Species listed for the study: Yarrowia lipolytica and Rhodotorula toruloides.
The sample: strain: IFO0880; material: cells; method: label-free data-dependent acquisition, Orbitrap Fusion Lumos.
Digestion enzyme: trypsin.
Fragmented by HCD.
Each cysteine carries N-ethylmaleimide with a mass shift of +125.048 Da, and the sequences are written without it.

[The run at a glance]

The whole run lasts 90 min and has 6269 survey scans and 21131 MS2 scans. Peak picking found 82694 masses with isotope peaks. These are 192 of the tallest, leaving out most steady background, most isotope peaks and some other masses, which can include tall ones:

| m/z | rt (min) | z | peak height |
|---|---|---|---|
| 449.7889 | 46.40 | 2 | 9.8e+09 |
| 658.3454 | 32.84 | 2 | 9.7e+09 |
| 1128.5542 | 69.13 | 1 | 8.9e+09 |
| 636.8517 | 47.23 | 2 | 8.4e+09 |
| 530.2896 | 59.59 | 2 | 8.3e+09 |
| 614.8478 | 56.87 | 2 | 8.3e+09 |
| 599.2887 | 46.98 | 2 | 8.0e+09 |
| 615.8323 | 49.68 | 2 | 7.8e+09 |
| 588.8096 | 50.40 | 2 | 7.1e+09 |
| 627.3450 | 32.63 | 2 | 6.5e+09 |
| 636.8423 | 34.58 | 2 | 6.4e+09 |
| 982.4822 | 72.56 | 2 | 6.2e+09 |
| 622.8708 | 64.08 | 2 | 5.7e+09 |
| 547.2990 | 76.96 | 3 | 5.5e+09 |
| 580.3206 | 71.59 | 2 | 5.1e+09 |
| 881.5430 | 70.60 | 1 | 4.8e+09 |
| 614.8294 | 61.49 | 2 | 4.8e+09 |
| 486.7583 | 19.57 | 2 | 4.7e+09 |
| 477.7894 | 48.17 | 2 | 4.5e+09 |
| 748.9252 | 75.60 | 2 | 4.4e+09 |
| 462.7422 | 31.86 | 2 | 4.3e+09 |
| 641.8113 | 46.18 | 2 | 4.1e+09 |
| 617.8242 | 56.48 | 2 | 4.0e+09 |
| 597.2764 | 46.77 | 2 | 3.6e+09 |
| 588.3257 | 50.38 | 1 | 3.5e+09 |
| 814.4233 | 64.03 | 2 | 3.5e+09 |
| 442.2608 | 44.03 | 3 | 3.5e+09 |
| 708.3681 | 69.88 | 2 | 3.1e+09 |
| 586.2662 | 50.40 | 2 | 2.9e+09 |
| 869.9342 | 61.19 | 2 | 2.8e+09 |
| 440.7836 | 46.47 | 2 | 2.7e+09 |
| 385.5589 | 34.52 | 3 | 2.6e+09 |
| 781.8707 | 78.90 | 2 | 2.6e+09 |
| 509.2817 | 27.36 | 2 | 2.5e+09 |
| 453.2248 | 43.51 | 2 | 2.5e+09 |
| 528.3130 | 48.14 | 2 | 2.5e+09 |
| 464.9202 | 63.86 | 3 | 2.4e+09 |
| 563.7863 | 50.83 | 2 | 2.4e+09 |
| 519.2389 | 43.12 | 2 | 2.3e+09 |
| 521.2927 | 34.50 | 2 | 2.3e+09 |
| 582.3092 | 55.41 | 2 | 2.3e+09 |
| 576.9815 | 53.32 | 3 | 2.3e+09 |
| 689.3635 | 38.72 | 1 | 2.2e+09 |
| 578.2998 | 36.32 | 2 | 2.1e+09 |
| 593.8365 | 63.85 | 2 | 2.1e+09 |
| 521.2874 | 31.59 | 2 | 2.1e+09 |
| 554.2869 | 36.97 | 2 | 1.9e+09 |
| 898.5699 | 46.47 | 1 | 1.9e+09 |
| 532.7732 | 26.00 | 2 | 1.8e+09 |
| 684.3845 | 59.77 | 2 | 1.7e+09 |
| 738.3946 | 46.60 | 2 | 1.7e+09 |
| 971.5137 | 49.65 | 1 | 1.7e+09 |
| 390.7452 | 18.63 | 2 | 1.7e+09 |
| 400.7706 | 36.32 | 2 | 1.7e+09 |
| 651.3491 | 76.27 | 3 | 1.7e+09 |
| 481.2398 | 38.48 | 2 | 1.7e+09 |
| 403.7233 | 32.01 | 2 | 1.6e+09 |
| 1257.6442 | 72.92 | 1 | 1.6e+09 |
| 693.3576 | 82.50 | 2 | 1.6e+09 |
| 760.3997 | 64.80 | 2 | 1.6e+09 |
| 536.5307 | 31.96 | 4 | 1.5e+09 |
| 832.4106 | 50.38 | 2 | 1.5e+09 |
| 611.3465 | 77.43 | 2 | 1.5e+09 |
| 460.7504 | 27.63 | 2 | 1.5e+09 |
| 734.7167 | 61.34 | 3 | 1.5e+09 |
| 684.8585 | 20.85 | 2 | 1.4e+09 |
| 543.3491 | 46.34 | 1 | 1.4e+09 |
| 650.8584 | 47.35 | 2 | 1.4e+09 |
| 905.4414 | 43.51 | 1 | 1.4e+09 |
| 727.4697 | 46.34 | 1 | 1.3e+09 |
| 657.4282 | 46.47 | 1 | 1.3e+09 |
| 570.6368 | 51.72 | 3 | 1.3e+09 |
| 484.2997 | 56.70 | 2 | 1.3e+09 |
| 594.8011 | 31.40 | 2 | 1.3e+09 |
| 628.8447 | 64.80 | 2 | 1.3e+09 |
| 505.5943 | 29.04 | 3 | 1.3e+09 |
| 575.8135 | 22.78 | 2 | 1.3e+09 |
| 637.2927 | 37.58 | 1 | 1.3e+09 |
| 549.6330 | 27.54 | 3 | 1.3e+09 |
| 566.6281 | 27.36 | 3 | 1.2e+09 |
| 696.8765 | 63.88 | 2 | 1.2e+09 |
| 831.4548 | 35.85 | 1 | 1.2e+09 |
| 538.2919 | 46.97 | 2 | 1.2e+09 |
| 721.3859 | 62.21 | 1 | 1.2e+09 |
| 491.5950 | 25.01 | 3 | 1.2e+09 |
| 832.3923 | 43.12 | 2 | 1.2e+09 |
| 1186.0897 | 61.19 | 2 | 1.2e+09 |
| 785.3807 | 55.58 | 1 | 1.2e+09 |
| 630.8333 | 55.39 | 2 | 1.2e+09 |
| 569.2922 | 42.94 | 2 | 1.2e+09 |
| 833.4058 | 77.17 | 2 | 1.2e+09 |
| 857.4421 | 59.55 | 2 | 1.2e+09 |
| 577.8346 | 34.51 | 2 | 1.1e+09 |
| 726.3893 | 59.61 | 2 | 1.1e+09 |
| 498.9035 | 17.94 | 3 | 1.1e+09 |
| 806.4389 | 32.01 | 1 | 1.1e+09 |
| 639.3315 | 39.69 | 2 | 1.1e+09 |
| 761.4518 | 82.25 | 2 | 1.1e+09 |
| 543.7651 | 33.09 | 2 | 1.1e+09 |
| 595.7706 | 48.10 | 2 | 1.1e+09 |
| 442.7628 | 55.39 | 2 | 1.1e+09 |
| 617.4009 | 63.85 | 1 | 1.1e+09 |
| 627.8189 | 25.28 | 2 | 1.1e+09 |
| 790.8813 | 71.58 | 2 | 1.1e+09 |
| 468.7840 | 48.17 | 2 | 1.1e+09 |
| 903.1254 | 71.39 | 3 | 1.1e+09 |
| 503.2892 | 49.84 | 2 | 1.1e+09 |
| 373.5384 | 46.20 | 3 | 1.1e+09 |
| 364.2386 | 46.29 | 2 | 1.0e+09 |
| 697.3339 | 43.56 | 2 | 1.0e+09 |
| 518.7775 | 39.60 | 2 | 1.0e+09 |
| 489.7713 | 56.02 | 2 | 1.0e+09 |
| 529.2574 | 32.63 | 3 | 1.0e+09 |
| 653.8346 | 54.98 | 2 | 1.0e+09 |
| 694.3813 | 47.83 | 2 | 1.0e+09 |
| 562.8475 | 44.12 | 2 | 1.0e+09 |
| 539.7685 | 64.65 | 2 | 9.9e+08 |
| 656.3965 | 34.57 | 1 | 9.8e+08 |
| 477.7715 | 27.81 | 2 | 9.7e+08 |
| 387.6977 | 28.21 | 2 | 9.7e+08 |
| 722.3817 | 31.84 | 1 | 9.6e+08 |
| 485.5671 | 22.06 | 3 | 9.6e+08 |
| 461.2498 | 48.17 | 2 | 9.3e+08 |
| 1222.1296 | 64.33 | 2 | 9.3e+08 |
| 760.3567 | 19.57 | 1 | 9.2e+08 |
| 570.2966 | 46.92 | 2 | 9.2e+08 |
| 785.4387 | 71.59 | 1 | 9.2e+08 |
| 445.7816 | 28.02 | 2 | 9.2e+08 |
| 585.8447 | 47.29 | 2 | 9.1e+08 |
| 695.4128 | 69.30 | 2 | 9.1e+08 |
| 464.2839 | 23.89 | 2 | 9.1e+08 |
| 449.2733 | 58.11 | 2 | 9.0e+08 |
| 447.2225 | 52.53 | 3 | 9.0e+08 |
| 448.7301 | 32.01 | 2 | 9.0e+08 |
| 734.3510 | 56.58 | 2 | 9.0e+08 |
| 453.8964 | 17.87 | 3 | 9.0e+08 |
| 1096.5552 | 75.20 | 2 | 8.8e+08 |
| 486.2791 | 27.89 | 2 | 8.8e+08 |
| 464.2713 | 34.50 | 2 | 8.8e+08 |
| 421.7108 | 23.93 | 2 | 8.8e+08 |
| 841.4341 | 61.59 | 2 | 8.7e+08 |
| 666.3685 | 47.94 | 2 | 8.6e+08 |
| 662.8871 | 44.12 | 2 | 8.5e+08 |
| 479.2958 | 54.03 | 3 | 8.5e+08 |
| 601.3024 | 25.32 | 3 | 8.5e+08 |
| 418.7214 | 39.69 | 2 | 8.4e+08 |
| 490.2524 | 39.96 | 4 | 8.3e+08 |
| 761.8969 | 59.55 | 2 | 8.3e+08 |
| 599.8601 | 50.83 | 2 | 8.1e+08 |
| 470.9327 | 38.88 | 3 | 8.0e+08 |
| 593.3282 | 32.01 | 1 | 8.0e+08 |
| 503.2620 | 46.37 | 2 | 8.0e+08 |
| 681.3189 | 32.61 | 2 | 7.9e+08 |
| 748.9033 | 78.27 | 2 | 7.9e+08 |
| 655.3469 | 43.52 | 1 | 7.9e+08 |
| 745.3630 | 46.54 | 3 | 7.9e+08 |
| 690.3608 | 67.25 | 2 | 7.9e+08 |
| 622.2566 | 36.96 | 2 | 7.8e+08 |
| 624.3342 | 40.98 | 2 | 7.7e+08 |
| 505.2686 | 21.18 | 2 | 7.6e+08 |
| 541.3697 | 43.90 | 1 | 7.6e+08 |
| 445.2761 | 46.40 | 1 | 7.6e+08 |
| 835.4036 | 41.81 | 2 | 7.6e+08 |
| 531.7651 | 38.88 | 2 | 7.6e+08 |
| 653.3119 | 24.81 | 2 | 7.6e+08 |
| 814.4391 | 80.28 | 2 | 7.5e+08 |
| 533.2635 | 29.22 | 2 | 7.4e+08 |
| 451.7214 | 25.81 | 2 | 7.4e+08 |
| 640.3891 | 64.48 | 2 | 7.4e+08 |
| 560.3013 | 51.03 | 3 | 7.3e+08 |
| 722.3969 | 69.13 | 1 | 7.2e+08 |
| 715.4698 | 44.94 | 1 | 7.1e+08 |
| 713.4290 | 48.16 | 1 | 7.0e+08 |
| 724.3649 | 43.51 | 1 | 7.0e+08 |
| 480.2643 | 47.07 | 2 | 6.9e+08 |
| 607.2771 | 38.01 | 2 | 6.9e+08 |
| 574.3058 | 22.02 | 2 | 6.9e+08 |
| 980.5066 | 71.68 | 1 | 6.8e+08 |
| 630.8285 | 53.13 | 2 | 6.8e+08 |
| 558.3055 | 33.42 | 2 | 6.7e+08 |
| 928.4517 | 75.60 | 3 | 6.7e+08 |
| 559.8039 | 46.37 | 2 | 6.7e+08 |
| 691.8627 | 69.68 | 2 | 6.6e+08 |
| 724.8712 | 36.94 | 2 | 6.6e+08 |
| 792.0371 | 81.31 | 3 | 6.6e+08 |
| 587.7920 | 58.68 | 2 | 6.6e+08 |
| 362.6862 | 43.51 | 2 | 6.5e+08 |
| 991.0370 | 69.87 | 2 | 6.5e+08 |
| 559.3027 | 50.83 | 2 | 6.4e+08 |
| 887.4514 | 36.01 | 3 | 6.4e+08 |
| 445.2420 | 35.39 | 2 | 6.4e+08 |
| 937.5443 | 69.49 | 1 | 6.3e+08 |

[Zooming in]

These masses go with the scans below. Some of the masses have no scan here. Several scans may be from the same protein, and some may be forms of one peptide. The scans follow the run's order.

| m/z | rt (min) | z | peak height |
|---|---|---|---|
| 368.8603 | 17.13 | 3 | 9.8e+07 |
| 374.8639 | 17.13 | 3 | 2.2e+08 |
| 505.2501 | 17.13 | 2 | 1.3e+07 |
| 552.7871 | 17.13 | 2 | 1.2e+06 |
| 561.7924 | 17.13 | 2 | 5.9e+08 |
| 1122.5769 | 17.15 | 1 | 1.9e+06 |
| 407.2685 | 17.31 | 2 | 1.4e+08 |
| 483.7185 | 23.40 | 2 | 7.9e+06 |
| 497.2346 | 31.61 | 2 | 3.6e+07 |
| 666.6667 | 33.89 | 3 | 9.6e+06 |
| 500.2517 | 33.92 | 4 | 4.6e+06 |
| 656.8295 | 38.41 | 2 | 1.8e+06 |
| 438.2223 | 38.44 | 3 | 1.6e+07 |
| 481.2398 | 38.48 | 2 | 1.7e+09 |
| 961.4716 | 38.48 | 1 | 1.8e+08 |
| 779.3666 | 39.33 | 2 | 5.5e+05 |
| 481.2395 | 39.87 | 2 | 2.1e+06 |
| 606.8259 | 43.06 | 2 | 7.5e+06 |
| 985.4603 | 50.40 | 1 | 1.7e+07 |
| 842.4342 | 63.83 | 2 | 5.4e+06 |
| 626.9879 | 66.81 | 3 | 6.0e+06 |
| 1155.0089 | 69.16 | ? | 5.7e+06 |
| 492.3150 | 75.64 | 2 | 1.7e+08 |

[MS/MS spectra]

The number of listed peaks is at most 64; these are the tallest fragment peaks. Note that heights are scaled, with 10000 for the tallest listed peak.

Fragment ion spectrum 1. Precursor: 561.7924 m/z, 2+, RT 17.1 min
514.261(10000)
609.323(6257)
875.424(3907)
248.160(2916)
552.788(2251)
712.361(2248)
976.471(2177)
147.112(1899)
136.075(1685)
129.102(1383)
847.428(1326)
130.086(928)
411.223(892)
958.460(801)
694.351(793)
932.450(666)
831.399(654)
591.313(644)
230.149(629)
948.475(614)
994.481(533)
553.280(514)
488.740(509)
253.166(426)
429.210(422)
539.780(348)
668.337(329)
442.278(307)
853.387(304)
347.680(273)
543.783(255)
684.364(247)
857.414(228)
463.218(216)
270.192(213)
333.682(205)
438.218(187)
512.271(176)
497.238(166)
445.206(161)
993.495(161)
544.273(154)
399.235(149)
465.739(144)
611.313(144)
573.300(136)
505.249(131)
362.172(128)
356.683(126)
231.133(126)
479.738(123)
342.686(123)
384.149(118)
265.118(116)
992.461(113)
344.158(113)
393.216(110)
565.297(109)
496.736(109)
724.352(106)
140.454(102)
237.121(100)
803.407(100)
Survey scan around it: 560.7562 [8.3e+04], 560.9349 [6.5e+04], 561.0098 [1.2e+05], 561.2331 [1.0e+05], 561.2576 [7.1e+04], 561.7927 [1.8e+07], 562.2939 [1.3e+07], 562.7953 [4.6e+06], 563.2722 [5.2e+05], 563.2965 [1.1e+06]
Candidate: IREDPTYTK
Probability correct: 99%
Other candidates: none found
Fragment annotation: y1-H2O = 129.102; y1-NH3 = 130.086; imm Y = 136.075; y1 = 147.112; y2-H2O = 230.149; y2-NH3 = 231.133; int(TY-CO) = 237.121; y2 = 248.160; b2-NH3 = 253.166; int(TY) = 265.118; b2 = 270.192; int(PTY-H2O) = 344.158; b6-H2O++ = 347.680; b6++ = 356.683; int(PTY) = 362.172; y3-H2O = 393.216; b3 = 399.235; y3 = 411.223; b7-H2O++ = 429.210; b7++ = 438.218; int(PTYT) = 463.218; b8-H2O++ = 479.738; b8++ = 488.740; y8-NH3++ = 496.736; b4-NH3 = 497.238; y8++ = 505.249; y4 = 512.271; b4 = 514.261; precursor-H2O++ = 552.788; precursor-NH3++ = 553.280; y5-H2O = 591.313; y5 = 609.323; b5 = 611.313; a6 = 684.364; b6-H2O = 694.351; b6 = 712.361; y6 = 724.352; a7 = 847.428; y7 = 853.387; b7-H2O = 857.414; b7 = 875.424; a8 = 948.475; b8-H2O = 958.460; b8 = 976.471; y8-NH3 = 992.461

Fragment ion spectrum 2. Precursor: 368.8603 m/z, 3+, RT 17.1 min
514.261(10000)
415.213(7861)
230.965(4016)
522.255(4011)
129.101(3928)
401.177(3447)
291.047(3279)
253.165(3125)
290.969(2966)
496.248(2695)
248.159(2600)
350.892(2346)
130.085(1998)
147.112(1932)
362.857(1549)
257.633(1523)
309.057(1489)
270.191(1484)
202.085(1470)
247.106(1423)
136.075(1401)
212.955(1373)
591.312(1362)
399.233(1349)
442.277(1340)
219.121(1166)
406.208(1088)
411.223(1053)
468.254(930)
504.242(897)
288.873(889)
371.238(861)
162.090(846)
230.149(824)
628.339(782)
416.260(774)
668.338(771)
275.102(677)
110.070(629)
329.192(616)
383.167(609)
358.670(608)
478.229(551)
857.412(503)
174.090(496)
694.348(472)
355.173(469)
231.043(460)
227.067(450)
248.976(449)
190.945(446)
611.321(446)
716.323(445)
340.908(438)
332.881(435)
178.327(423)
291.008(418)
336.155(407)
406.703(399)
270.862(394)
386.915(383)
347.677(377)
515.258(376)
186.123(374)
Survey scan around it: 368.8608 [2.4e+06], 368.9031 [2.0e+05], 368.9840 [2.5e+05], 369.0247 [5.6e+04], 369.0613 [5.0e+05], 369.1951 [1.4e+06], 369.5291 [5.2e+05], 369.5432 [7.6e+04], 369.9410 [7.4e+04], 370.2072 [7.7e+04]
Relative to scan 1, the neutral mass is about 18.01 Da lighter. Recurring here: scan 1's b2, b3, b4, y1, y2 and y3. Moved by the same mass, divided by the ion's charge: scan 1's b6 to 694.348, b6++ to 347.677, b7 to 857.412, y5 to 591.312, y8++ to 496.248.
Candidate: IREDPT(-h2o)YTK
Probability correct: 90%
Other candidates: none found
Fragment annotation: y1-H2O = 129.101; y1-NH3 = 130.085; imm Y = 136.075; y1 = 147.112; y2-H2O = 230.149; y2 = 248.159; b2-NH3 = 253.165; b4++ = 257.633; b2 = 270.191; b6++ = 347.677; precursor-H2O+++ = 362.857; a3 = 371.238; int(RED-H2O) = 383.167; b3 = 399.233; int(RED) = 401.177; y3 = 411.223; y8++ = 496.248; b4 = 514.261; y5 = 591.312; b6 = 694.348; b7 = 857.412

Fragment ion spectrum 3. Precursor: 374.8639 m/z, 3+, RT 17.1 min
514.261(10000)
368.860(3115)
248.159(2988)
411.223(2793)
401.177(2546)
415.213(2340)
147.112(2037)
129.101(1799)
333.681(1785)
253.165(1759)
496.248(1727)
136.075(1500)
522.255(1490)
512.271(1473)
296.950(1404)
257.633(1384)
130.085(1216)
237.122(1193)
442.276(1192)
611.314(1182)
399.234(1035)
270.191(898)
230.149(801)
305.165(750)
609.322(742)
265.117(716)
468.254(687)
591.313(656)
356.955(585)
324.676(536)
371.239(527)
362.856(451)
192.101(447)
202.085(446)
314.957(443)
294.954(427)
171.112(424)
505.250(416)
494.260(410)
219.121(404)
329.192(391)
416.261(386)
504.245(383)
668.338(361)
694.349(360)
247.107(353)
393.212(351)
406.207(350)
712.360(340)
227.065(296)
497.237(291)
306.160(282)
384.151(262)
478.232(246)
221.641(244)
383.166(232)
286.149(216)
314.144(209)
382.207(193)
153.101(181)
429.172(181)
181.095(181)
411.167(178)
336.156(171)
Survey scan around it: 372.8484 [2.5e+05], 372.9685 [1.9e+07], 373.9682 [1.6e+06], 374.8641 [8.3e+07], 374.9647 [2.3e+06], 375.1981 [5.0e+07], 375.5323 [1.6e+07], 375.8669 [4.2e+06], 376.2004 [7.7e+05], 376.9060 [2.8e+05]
Same neutral mass as scan 1, in a different charge state and at about the same time. Recurring here: that scan's b5, b6, y1, y2, y3, y4, y5 and y8++.
Candidate: IREDPTYTK
Probability correct: 99%
Other candidates: none found
Fragment annotation: y1-H2O = 129.101; y1-NH3 = 130.085; imm Y = 136.075; y1 = 147.112; y2-H2O = 230.149; int(TY-CO) = 237.122; int(TY-H2O) = 247.107; y2 = 248.159; b2-NH3 = 253.165; b4++ = 257.633; int(TY) = 265.117; b2 = 270.191; int(RE) = 286.149; y5++ = 305.165; b5++ = 306.160; precursor-H2O+++ = 368.860; a3 = 371.239; b3-NH3 = 382.207; int(RED-H2O) = 383.166; y3-H2O = 393.212; b3 = 399.234; int(RED) = 401.177; y3 = 411.223; y4-H2O = 494.260; b4-H2O = 496.248; b4-NH3 = 497.237; y8++ = 505.250; y4 = 512.271; b4 = 514.261; y5-H2O = 591.313; y5 = 609.322; b5 = 611.314; b6-H2O = 694.349; b6 = 712.360

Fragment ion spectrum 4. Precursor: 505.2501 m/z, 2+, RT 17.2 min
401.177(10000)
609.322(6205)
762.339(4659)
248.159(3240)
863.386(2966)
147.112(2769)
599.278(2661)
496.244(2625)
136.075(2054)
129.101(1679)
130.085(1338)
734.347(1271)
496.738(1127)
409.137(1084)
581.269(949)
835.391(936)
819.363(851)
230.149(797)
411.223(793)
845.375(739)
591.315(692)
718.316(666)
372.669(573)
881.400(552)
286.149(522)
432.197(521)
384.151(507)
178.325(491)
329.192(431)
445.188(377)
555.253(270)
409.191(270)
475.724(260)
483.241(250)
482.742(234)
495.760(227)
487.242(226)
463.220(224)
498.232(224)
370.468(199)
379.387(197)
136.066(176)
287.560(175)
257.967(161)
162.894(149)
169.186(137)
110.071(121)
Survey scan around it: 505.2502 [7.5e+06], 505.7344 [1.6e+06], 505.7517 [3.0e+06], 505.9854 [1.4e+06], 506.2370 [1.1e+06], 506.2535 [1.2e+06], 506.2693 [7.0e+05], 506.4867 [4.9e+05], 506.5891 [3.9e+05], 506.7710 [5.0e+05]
Compared with scan 3, this peptide measures about 113.08 Da lighter. The two peak together, so the shorter may have broken off the longer in the ion source. The peaks in common include scan 3's y1, y2, y3 and y5. Shifted by that mass: scan 3's b3 to 286.149 (b2 here), b4 to 401.177 (b3 here), b5 to 498.232 (b4 here), b6 to 599.278 (b5 here).
Candidate: REDPTYTK
Probability correct: 99%
Other candidates: none found
Fragment annotation: y1-H2O = 129.101; y1-NH3 = 130.085; imm Y = 136.075; y1 = 147.112; y2-H2O = 230.149; y2 = 248.159; b2 = 286.149; b6-H2O++ = 372.669; b3-NH3 = 384.151; b3 = 401.177; y3 = 411.223; b7++ = 432.197; int(PTYT) = 463.220; precursor-H2O++ = 496.244; precursor-NH3++ = 496.738; b4 = 498.232; b5-H2O = 581.269; y5-H2O = 591.315; b5 = 599.278; y5 = 609.322; a6 = 734.347; b6 = 762.339; a7 = 835.391; b7-H2O = 845.375; b7 = 863.386

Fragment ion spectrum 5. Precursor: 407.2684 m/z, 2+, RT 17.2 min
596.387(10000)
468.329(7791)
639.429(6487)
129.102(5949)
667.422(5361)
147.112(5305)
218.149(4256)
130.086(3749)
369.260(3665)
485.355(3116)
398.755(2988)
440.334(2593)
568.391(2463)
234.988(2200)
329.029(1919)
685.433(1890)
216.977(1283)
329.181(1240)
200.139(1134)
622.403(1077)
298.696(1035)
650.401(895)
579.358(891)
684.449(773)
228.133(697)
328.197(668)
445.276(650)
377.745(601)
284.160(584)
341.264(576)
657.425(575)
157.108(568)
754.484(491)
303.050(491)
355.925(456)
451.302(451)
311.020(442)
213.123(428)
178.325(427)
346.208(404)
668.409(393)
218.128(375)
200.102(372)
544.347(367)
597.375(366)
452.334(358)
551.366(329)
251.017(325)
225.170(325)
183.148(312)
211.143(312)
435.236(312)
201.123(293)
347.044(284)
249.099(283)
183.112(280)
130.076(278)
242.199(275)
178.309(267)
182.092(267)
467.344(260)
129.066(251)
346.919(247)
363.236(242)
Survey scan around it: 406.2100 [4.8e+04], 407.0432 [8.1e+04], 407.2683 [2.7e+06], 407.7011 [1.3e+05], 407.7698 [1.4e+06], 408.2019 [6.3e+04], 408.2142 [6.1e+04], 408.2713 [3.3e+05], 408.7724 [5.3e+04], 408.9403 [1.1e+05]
Candidate: RLVVQAK
Probability correct: 99%
Other candidates: none found
Fragment annotation: y1-H2O = 129.102; y1-NH3 = 130.086; y1 = 147.112; int(QA) = 200.102; y2-H2O = 200.139; y2-NH3 = 201.123; y2 = 218.149; int(VQ) = 228.133; a2 = 242.199; b5++ = 298.696; y3-H2O = 328.197; y3-NH3 = 329.181; a3 = 341.264; y3 = 346.208; b3 = 369.260; precursor-NH3++ = 398.755; a4 = 440.334; y4 = 445.276; b4-NH3 = 451.302; b4 = 468.329; y5 = 544.347; a5 = 568.391; b5-NH3 = 579.358; b5 = 596.387; a6 = 639.429; b6-NH3 = 650.401; y6 = 657.425; b6 = 667.422

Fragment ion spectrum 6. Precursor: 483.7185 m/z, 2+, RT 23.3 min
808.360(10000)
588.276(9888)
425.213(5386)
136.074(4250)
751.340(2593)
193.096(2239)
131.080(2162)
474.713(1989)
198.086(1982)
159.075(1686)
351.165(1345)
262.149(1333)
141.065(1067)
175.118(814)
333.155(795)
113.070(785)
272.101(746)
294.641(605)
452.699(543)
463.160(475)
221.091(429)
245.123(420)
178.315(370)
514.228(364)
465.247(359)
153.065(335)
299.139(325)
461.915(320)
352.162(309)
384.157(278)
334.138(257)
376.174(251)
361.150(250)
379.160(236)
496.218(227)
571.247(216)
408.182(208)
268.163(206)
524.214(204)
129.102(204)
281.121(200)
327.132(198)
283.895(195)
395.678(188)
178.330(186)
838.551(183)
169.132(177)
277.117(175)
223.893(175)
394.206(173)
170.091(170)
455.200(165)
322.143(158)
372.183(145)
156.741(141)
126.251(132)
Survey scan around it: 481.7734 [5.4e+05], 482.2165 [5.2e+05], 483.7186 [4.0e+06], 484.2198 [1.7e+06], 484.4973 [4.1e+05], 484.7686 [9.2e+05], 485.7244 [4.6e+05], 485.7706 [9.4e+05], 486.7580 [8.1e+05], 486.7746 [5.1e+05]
Candidate: GTGYYYSR
Probability correct: 99%
Other candidates: none found
Fragment annotation: a2 = 131.080; imm Y = 136.074; b2-H2O = 141.065; b2 = 159.075; y1 = 175.118; int(GY-CO) = 193.096; b3-H2O = 198.086; int(GY) = 221.091; y2-NH3 = 245.123; y2 = 262.149; y4++ = 294.641; int(YY-CO) = 299.139; int(YY) = 327.132; a4 = 351.165; b4-H2O = 361.150; y5++ = 376.174; b4 = 379.160; int(GYY) = 384.157; y6-H2O++ = 395.678; y3-NH3 = 408.182; y3 = 425.213; y7++ = 455.200; precursor-H2O++ = 474.713; b5-H2O = 524.214; y4-NH3 = 571.247; y4 = 588.276; y5 = 751.340; y6 = 808.360

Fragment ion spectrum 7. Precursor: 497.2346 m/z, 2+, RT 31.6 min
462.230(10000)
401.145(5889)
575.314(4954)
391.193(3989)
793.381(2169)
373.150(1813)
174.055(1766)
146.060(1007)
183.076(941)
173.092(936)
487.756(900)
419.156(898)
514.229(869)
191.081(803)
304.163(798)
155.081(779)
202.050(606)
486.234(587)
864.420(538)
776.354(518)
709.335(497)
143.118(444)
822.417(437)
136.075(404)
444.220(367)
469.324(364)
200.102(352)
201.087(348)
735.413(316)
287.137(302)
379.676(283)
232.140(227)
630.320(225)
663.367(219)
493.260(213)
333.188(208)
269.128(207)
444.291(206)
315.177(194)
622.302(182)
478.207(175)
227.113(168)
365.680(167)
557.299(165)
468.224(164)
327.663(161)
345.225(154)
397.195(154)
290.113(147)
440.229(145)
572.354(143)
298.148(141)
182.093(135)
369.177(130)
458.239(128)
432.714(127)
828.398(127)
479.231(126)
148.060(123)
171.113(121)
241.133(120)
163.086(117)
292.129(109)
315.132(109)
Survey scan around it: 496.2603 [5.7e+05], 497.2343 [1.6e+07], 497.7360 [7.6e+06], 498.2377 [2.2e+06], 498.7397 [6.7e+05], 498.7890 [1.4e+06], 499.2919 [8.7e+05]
Candidate: EAW(diox)LASRE
Probability correct: 90%
Other candidates: none found
Fragment annotation: y1 = 148.060; a2 = 173.092; b2-H2O = 183.076; b2 = 201.087; y2-NH3 = 287.137; int(AW(diox)) = 290.113; y2 = 304.163; int(ASR) = 315.177; y3 = 391.193; y6++ = 397.195; b3-H2O = 401.145; b3 = 419.156; y7++ = 432.714; y4-H2O = 444.220; y4 = 462.230; b4-H2O = 514.229; y5-H2O = 557.299; y5 = 575.314; y6-NH3 = 776.354; y6 = 793.381; b7-H2O = 828.398; y7 = 864.420

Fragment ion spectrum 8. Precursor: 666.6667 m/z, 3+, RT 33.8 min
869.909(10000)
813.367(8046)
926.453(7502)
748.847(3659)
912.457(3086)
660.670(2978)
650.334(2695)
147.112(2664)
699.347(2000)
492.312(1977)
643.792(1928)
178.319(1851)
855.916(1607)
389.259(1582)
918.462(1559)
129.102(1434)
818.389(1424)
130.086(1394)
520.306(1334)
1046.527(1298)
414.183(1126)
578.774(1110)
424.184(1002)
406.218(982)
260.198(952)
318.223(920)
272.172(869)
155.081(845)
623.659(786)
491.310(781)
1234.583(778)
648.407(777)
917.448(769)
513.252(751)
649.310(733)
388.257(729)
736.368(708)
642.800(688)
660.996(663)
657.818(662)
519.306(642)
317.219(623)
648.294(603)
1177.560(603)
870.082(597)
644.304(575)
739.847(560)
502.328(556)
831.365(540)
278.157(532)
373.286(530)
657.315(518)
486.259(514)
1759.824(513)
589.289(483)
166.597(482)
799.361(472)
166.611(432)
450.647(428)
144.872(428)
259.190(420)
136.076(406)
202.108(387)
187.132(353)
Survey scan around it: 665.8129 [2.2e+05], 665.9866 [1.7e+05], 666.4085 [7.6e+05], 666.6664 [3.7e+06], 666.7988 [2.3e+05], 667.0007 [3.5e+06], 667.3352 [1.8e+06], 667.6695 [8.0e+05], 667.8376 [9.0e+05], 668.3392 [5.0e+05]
Candidate: EQIRGDGERDQPDELIK
Probability correct: 99%
Other candidates: none found
Fragment annotation: y1-H2O = 129.102; y1-NH3 = 130.086; y1 = 147.112; y2 = 260.198; y3 = 373.286; y4 = 502.328; b10++ = 578.774; y16+++ = 623.659; b11++ = 642.800; y11++ = 650.334; precursor-H2O+++ = 660.670; precursor-NH3+++ = 660.996; b6 = 699.347; y13++ = 736.368; b13-H2O++ = 739.847; b13++ = 748.847; b14++ = 813.367; b15++ = 869.909; b16-H2O++ = 917.448; b16++ = 926.453

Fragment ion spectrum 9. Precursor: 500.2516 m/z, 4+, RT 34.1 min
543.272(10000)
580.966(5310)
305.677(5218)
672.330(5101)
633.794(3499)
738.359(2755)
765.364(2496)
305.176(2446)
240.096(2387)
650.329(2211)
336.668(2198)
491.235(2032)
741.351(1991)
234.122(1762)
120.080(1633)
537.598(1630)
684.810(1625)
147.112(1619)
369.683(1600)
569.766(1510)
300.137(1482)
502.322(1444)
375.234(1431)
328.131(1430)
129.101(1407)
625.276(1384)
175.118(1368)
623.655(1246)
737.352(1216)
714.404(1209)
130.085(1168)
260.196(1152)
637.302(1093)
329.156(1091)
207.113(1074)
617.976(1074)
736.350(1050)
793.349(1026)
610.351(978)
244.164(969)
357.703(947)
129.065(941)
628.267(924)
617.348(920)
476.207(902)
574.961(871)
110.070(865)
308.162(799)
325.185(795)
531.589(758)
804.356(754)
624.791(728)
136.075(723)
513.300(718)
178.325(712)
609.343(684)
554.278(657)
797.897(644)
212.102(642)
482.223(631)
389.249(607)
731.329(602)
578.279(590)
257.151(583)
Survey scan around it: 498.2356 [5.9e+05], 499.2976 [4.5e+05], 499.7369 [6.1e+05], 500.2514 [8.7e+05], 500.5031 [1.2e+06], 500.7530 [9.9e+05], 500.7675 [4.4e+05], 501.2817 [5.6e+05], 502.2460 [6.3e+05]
Same neutral mass as scan 8, in a different charge state and at about the same time. Shared peaks include scan 8's y1, y2, y4, y11++, y13++ and y16+++.
Candidate: EQIRGDGERDQPDELIK
Probability correct: 99%
Other candidates: none found
Fragment annotation: y1-H2O = 129.101; y1-NH3 = 130.085; y1 = 147.112; b2-H2O = 240.096; y2 = 260.196; int(RGD) = 329.156; y6++ = 357.703; b7-H2O++ = 369.683; y13+++ = 491.235; y4 = 502.322; y14+++ = 543.272; b10-H2O++ = 569.766; y15+++ = 580.966; y5 = 617.348; y16+++ = 623.655; b11-H2O++ = 633.794; y11++ = 650.329; y6 = 714.404; y13++ = 736.350; b7-H2O = 738.359; b14-H2O++ = 804.356

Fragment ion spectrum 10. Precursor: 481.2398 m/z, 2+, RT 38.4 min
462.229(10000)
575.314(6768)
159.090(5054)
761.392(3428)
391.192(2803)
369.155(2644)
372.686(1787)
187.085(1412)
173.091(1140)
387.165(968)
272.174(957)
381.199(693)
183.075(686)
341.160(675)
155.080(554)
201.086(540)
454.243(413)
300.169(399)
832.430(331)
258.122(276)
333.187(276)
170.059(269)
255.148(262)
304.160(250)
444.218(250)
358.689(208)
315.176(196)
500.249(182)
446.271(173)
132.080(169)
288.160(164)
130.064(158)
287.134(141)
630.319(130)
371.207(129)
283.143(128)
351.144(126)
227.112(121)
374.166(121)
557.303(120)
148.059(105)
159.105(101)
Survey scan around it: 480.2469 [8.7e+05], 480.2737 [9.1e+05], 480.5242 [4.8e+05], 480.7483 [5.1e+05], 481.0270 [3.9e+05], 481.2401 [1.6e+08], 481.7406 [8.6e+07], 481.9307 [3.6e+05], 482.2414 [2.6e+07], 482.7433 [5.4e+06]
Compared with scan 7, this peptide measures about 31.99 Da lighter. The peaks in common include scan 7's b2, y1, y2, y3, y4 and y5. Moved by the same mass, divided by the ion's charge: that scan's b3 to 387.165, y6 to 761.392, y6++ to 381.199, y7 to 832.430.
Candidate: EAWLASRE
Probability correct: 99%
Other candidates: none found
Fragment annotation: y1 = 148.059; imm W = 159.090; a2 = 173.091; b2-H2O = 183.075; b2 = 201.086; int(AW) = 258.122; int(WL-CO) = 272.174; y2-NH3 = 287.134; y5++ = 288.160; int(WL) = 300.169; y2 = 304.160; int(ASR) = 315.176; b3-H2O = 369.155; int(AWL) = 371.207; y6-NH3++ = 372.686; y3-NH3 = 374.166; y6++ = 381.199; b3 = 387.165; y3 = 391.192; y4-H2O = 444.218; y4 = 462.229; b4 = 500.249; y5-H2O = 557.303; y5 = 575.314; y6 = 761.392; y7 = 832.430

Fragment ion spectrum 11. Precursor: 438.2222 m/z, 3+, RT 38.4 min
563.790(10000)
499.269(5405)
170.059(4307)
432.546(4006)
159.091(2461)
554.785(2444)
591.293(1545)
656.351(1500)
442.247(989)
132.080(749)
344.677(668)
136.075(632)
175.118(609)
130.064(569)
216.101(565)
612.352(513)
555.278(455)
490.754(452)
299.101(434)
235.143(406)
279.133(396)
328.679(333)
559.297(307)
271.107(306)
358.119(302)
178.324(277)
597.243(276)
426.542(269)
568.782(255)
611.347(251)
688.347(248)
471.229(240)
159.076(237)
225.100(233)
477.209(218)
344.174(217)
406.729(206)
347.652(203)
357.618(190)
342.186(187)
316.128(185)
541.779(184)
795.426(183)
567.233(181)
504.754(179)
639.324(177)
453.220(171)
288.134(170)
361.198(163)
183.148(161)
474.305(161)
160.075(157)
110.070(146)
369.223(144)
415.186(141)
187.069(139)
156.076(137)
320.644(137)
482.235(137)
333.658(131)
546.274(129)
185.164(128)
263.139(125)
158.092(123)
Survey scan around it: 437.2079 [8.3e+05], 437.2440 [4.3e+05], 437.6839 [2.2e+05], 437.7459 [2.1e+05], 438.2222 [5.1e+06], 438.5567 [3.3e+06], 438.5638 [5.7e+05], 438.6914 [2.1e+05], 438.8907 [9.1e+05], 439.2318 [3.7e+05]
Candidate: WENARPPTWR
Probability correct: 99%
Other candidates: none found
Fragment annotation: y1-NH3 = 158.092; imm W = 159.091; y1 = 175.118; a2 = 288.134; b2 = 316.128; b5-NH3++ = 320.644; y5++ = 328.679; int(NAR) = 342.186; y2-NH3 = 344.174; y2 = 361.198; y6++ = 406.729; precursor-NH3+++ = 432.546; y7++ = 442.247; int(ENAR) = 471.229; int(PPTW) = 482.235; y8-NH3++ = 490.754; y8++ = 499.269; y9-H2O++ = 554.785; y9-NH3++ = 555.278; y4 = 559.297; y9++ = 563.790; y5-NH3 = 639.324; y5 = 656.351; y6-NH3 = 795.426

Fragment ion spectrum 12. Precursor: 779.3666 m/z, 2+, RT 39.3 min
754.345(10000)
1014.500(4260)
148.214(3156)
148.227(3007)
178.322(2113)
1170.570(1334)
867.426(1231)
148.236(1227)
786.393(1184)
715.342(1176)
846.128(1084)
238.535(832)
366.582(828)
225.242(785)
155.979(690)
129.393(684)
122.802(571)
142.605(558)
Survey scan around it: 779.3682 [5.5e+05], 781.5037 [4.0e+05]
Candidate: GASDGGVFIPHSEQ(deam)R
Probability correct: 80%
Other candidates: none found
Fragment annotation: y13++ = 715.342; y6 = 754.345; y7 = 867.426; y8 = 1014.500; y10 = 1170.570

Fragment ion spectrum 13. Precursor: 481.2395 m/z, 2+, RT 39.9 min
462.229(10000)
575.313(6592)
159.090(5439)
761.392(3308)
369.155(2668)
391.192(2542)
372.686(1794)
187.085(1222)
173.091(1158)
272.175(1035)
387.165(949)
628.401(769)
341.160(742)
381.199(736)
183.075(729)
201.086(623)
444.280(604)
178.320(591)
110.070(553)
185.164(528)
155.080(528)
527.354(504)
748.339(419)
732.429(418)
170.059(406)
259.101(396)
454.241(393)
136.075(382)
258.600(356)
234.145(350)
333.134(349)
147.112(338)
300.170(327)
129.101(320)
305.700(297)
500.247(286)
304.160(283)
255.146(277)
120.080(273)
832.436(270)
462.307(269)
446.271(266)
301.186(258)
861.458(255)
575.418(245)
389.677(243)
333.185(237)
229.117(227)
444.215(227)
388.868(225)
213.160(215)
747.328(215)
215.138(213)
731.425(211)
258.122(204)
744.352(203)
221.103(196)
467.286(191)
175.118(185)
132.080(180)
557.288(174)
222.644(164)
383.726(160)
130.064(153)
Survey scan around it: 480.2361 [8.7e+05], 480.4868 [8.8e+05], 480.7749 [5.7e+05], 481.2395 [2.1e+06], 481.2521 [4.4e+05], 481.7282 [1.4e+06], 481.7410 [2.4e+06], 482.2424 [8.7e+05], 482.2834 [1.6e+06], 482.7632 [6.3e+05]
The same precursor as scan 10. Shared peaks include that scan's b4, y2, y3, y4, y5, y6, y6++ and y7.
Candidate: EAWLASRE
Probability correct: 99%
Other candidates: none found
Fragment annotation: imm W = 159.090; a2 = 173.091; b2-H2O = 183.075; b2 = 201.086; int(AW) = 258.122; int(WL-CO) = 272.175; int(WL) = 300.170; y2 = 304.160; b3-H2O = 369.155; y6-NH3++ = 372.686; y6++ = 381.199; b3 = 387.165; y3 = 391.192; y4-H2O = 444.215; y4 = 462.229; b4 = 500.247; y5 = 575.313; y6 = 761.392; y7 = 832.436

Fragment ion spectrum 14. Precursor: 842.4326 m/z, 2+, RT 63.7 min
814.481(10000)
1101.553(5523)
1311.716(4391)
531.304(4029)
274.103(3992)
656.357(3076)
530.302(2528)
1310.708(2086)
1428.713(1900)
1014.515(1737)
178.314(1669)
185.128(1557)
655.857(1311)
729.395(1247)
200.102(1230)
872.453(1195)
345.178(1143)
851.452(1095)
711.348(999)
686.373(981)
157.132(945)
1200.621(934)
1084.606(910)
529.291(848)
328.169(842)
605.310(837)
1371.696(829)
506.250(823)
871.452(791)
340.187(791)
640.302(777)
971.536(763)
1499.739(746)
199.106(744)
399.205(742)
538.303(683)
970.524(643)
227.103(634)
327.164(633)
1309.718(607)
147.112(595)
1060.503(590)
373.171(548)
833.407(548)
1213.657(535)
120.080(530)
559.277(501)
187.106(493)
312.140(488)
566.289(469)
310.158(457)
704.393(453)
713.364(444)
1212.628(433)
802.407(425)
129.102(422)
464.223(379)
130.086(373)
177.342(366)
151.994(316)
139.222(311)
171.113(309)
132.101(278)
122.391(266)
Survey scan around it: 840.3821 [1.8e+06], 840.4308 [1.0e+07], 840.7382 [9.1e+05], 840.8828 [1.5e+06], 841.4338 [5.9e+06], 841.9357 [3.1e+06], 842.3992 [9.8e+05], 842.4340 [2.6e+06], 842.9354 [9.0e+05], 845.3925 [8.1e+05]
Candidate: LAAGGNVSYFVVETEK
Probability correct: 99%
Other candidates: none found
Fragment annotation: imm F = 120.080; y1-H2O = 129.102; y1-NH3 = 130.086; y1 = 147.112; a2 = 157.132; b2 = 185.128; int(AAG) = 200.102; y4 = 506.250; b7-NH3 = 566.289; y5 = 605.310; y6-H2O = 686.373; y6 = 704.393; b9 = 833.407; y7 = 851.452; y8 = 1014.515; y9 = 1101.553; y10 = 1200.621; y12 = 1371.696; y13 = 1428.713; y14 = 1499.739
Likely co-fragmented peptide: TGDVPELVANPELAEK, 2+, precursor 841.43. Ions: b3 = 274.103; b4 = 373.171; y8 = 871.452; y9 = 970.524

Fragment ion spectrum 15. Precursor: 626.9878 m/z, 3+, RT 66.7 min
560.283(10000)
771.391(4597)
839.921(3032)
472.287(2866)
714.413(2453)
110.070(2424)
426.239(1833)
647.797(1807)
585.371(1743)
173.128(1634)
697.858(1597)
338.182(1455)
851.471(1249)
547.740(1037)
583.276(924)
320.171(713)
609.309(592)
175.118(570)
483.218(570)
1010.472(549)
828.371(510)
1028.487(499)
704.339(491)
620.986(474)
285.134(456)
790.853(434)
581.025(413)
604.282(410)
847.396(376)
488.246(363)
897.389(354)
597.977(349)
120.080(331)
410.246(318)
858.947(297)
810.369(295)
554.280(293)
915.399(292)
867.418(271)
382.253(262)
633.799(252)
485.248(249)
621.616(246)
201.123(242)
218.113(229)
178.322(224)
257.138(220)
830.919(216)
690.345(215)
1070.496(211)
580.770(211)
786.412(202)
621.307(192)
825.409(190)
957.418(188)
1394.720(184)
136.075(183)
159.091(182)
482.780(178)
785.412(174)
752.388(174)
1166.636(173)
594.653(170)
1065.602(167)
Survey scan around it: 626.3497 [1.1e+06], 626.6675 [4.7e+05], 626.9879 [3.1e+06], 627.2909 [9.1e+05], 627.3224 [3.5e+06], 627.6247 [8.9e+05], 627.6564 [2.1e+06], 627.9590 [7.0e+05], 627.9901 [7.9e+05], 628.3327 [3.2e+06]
Candidate: SIHFCTTLHEIPSLR
Probability correct: 99%
Other candidates: none found
Fragment annotation: imm H = 110.070; imm F = 120.080; a2 = 173.128; y1 = 175.118; b2 = 201.123; int(HF-CO) = 257.138; int(HF) = 285.134; b3-H2O = 320.171; b3 = 338.182; y7++ = 426.239; y4 = 472.287; y8++ = 482.780; b4 = 485.248; y13+++ = 560.283; b9++ = 583.276; y5 = 585.371; y14+++ = 597.977; precursor-H2O+++ = 620.986; precursor-NH3+++ = 621.307; b10++ = 647.797; y11++ = 697.858; b11++ = 704.339; y6 = 714.413; y12++ = 771.391; y13-H2O++ = 830.919; y13++ = 839.921; y7 = 851.471; b7-H2O = 897.389; b7 = 915.399; b8-H2O = 1010.472; b8 = 1028.487; y9 = 1065.602

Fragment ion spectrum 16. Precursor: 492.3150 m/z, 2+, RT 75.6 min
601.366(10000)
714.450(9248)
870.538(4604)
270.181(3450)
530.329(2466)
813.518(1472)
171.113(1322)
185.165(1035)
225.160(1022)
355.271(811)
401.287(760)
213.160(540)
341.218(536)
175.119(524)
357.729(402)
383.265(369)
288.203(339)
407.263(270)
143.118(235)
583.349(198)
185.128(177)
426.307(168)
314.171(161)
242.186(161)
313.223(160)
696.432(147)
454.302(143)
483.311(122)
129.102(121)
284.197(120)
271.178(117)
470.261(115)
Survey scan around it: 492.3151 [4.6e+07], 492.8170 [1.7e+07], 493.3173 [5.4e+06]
Candidate: LGVIAEILR
Probability correct: 99%
Other candidates: none found
Fragment annotation: a2 = 143.118; b2 = 171.113; y1 = 175.119; int(IA) = 185.128; int(VI-CO) = 185.165; int(VI) = 213.160; a3 = 242.186; b3 = 270.181; y2-NH3 = 271.178; int(VIA) = 284.197; y2 = 288.203; int(IAE) = 314.171; int(GVIA) = 341.218; a4 = 355.271; y6++ = 357.729; b4 = 383.265; y3 = 401.287; y7++ = 407.263; a5 = 426.307; b5 = 454.302; precursor-H2O++ = 483.311; y4 = 530.329; b6 = 583.349; y5 = 601.366; b7 = 696.432; y6 = 714.450; y7 = 813.518; y8 = 870.538

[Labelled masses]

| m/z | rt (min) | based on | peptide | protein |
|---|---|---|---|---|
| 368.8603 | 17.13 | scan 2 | IREDPT(-h2o)YTK | Large ribosomal subunit protein uL18 C-terminal eukaryotes domain-containing protein (A0A2T0AC36) |
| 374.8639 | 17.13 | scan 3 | IREDPTYTK | Large ribosomal subunit protein uL18 C-terminal eukaryotes domain-containing protein (A0A2T0AC36) |
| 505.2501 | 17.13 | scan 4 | REDPTYTK | Large ribosomal subunit protein uL18 C-terminal eukaryotes domain-containing protein (A0A2T0AC36) |
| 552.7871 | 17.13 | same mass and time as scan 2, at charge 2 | IREDPT(-h2o)YTK | Large ribosomal subunit protein uL18 C-terminal eukaryotes domain-containing protein (A0A2T0AC36) |
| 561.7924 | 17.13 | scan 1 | IREDPTYTK | Large ribosomal subunit protein uL18 C-terminal eukaryotes domain-containing protein (A0A2T0AC36) |
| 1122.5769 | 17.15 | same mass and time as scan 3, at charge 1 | IREDPTYTK | Large ribosomal subunit protein uL18 C-terminal eukaryotes domain-containing protein (A0A2T0AC36) |
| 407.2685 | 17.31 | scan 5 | RLVVQAK | Large ribosomal subunit protein uL18 C-terminal eukaryotes domain-containing protein (A0A2T0AC36) |
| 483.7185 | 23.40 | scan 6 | GTGYYYSR | BY PROTMAP: gi|472581364|gb|EMS19103.1| DnaJ family protein [Rhodosporidium toruloides NP11] gi|647395449|emb|CDR36869.1| RHTO0S02e07910g1_1 [Rhodosporidium toruloides] (A0A0K3CMW5) |
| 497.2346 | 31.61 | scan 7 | EAW(diox)LASRE | Large ribosomal subunit protein uL18 C-terminal eukaryotes domain-containing protein (A0A2T0AC36) |
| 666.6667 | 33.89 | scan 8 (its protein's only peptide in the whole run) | EQIRGDGERDQPDELIK | BY PROTMAP: gi|342320440|gb|EGU12380.1| Proteophosphoglycan ppg4 [Rhodotorula glutinis ATCC 204091] (A0A0K3CEF7) (rests on one peptide) |
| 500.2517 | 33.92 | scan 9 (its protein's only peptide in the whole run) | EQIRGDGERDQPDELIK | BY PROTMAP: gi|342320440|gb|EGU12380.1| Proteophosphoglycan ppg4 [Rhodotorula glutinis ATCC 204091] (A0A0K3CEF7) (rests on one peptide) |
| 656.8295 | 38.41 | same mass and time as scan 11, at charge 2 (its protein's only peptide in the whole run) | WENARPPTWR | Peptidase S54 rhomboid domain-containing protein (A0A0K3CNI0) (rests on one peptide) |
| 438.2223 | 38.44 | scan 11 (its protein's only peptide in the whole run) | WENARPPTWR | Peptidase S54 rhomboid domain-containing protein (A0A0K3CNI0) (rests on one peptide) |
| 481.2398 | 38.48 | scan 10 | EAWLASRE | Large ribosomal subunit protein uL18 C-terminal eukaryotes domain-containing protein (A0A2T0AC36) |
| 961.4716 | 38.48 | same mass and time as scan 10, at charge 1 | EAWLASRE | Large ribosomal subunit protein uL18 C-terminal eukaryotes domain-containing protein (A0A2T0AC36) |
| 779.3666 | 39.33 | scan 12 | GASDGGVFIPHSEQ(deam)R (uncertain) | Large ribosomal subunit protein uL18 C-terminal eukaryotes domain-containing protein (A0A2T0AC36), if the peptide is right |
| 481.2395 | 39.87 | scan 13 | EAWLASRE | Large ribosomal subunit protein uL18 C-terminal eukaryotes domain-containing protein (A0A2T0AC36) |
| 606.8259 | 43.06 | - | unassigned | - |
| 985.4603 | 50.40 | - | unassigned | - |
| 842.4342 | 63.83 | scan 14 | LAAGGNVSYFVVETEK | BY PROTMAP: gi|472587499|gb|EMS24995.1| mitochondrial protein [Rhodosporidium toruloides NP11] gi|647398548|emb|CDR42565.1| RHTO0S07e01288g1_1 [Rhodosporidium toruloides] (A0A0K3CNI4) |
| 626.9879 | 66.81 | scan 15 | SIHFCTTLHEIPSLR | BY PROTMAP: gi|472587499|gb|EMS24995.1| mitochondrial protein [Rhodosporidium toruloides NP11] gi|647398548|emb|CDR42565.1| RHTO0S07e01288g1_1 [Rhodosporidium toruloides] (A0A0K3CNI4) |
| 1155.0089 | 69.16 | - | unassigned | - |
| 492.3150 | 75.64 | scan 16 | LGVIAEILR | BY PROTMAP: gi|472581364|gb|EMS19103.1| DnaJ family protein [Rhodosporidium toruloides NP11] gi|647395449|emb|CDR36869.1| RHTO0S02e07910g1_1 [Rhodosporidium toruloides] (A0A0K3CMW5) |

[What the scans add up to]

- Scans 1, 2, 3, 4, 5, 7, 10 and 13: 4 peptides of Large ribosomal subunit protein uL18 C-terminal eukaryotes domain-containing protein (AAT19DRAFT_13610, A0A2T0AC36). These scans cover residues 55-61, 267-275 and 310-317 of its 317 residues. Scan 12 may belong here too.
- Scans 6 and 16: 2 peptides of BY PROTMAP: gi|472581364|gb|EMS19103.1| DnaJ family protein [Rhodosporidium toruloides NP11] gi|647395449|emb|CDR36869.1| RHTO0S02e07910g1_1 [Rhodosporidium toruloides] (FGENESH: predicted gene_8.242, A0A0K3CMW5). These scans cover residues 91-99 and 120-127 of its 337 residues.
- Scans 14 and 15: 2 peptides of BY PROTMAP: gi|472587499|gb|EMS24995.1| mitochondrial protein [Rhodosporidium toruloides NP11] gi|647398548|emb|CDR42565.1| RHTO0S07e01288g1_1 [Rhodosporidium toruloides] (FGENESH: predicted gene_12.51, A0A0K3CNI4). These scans cover residues 392-406 and 482-497 of its 687 residues.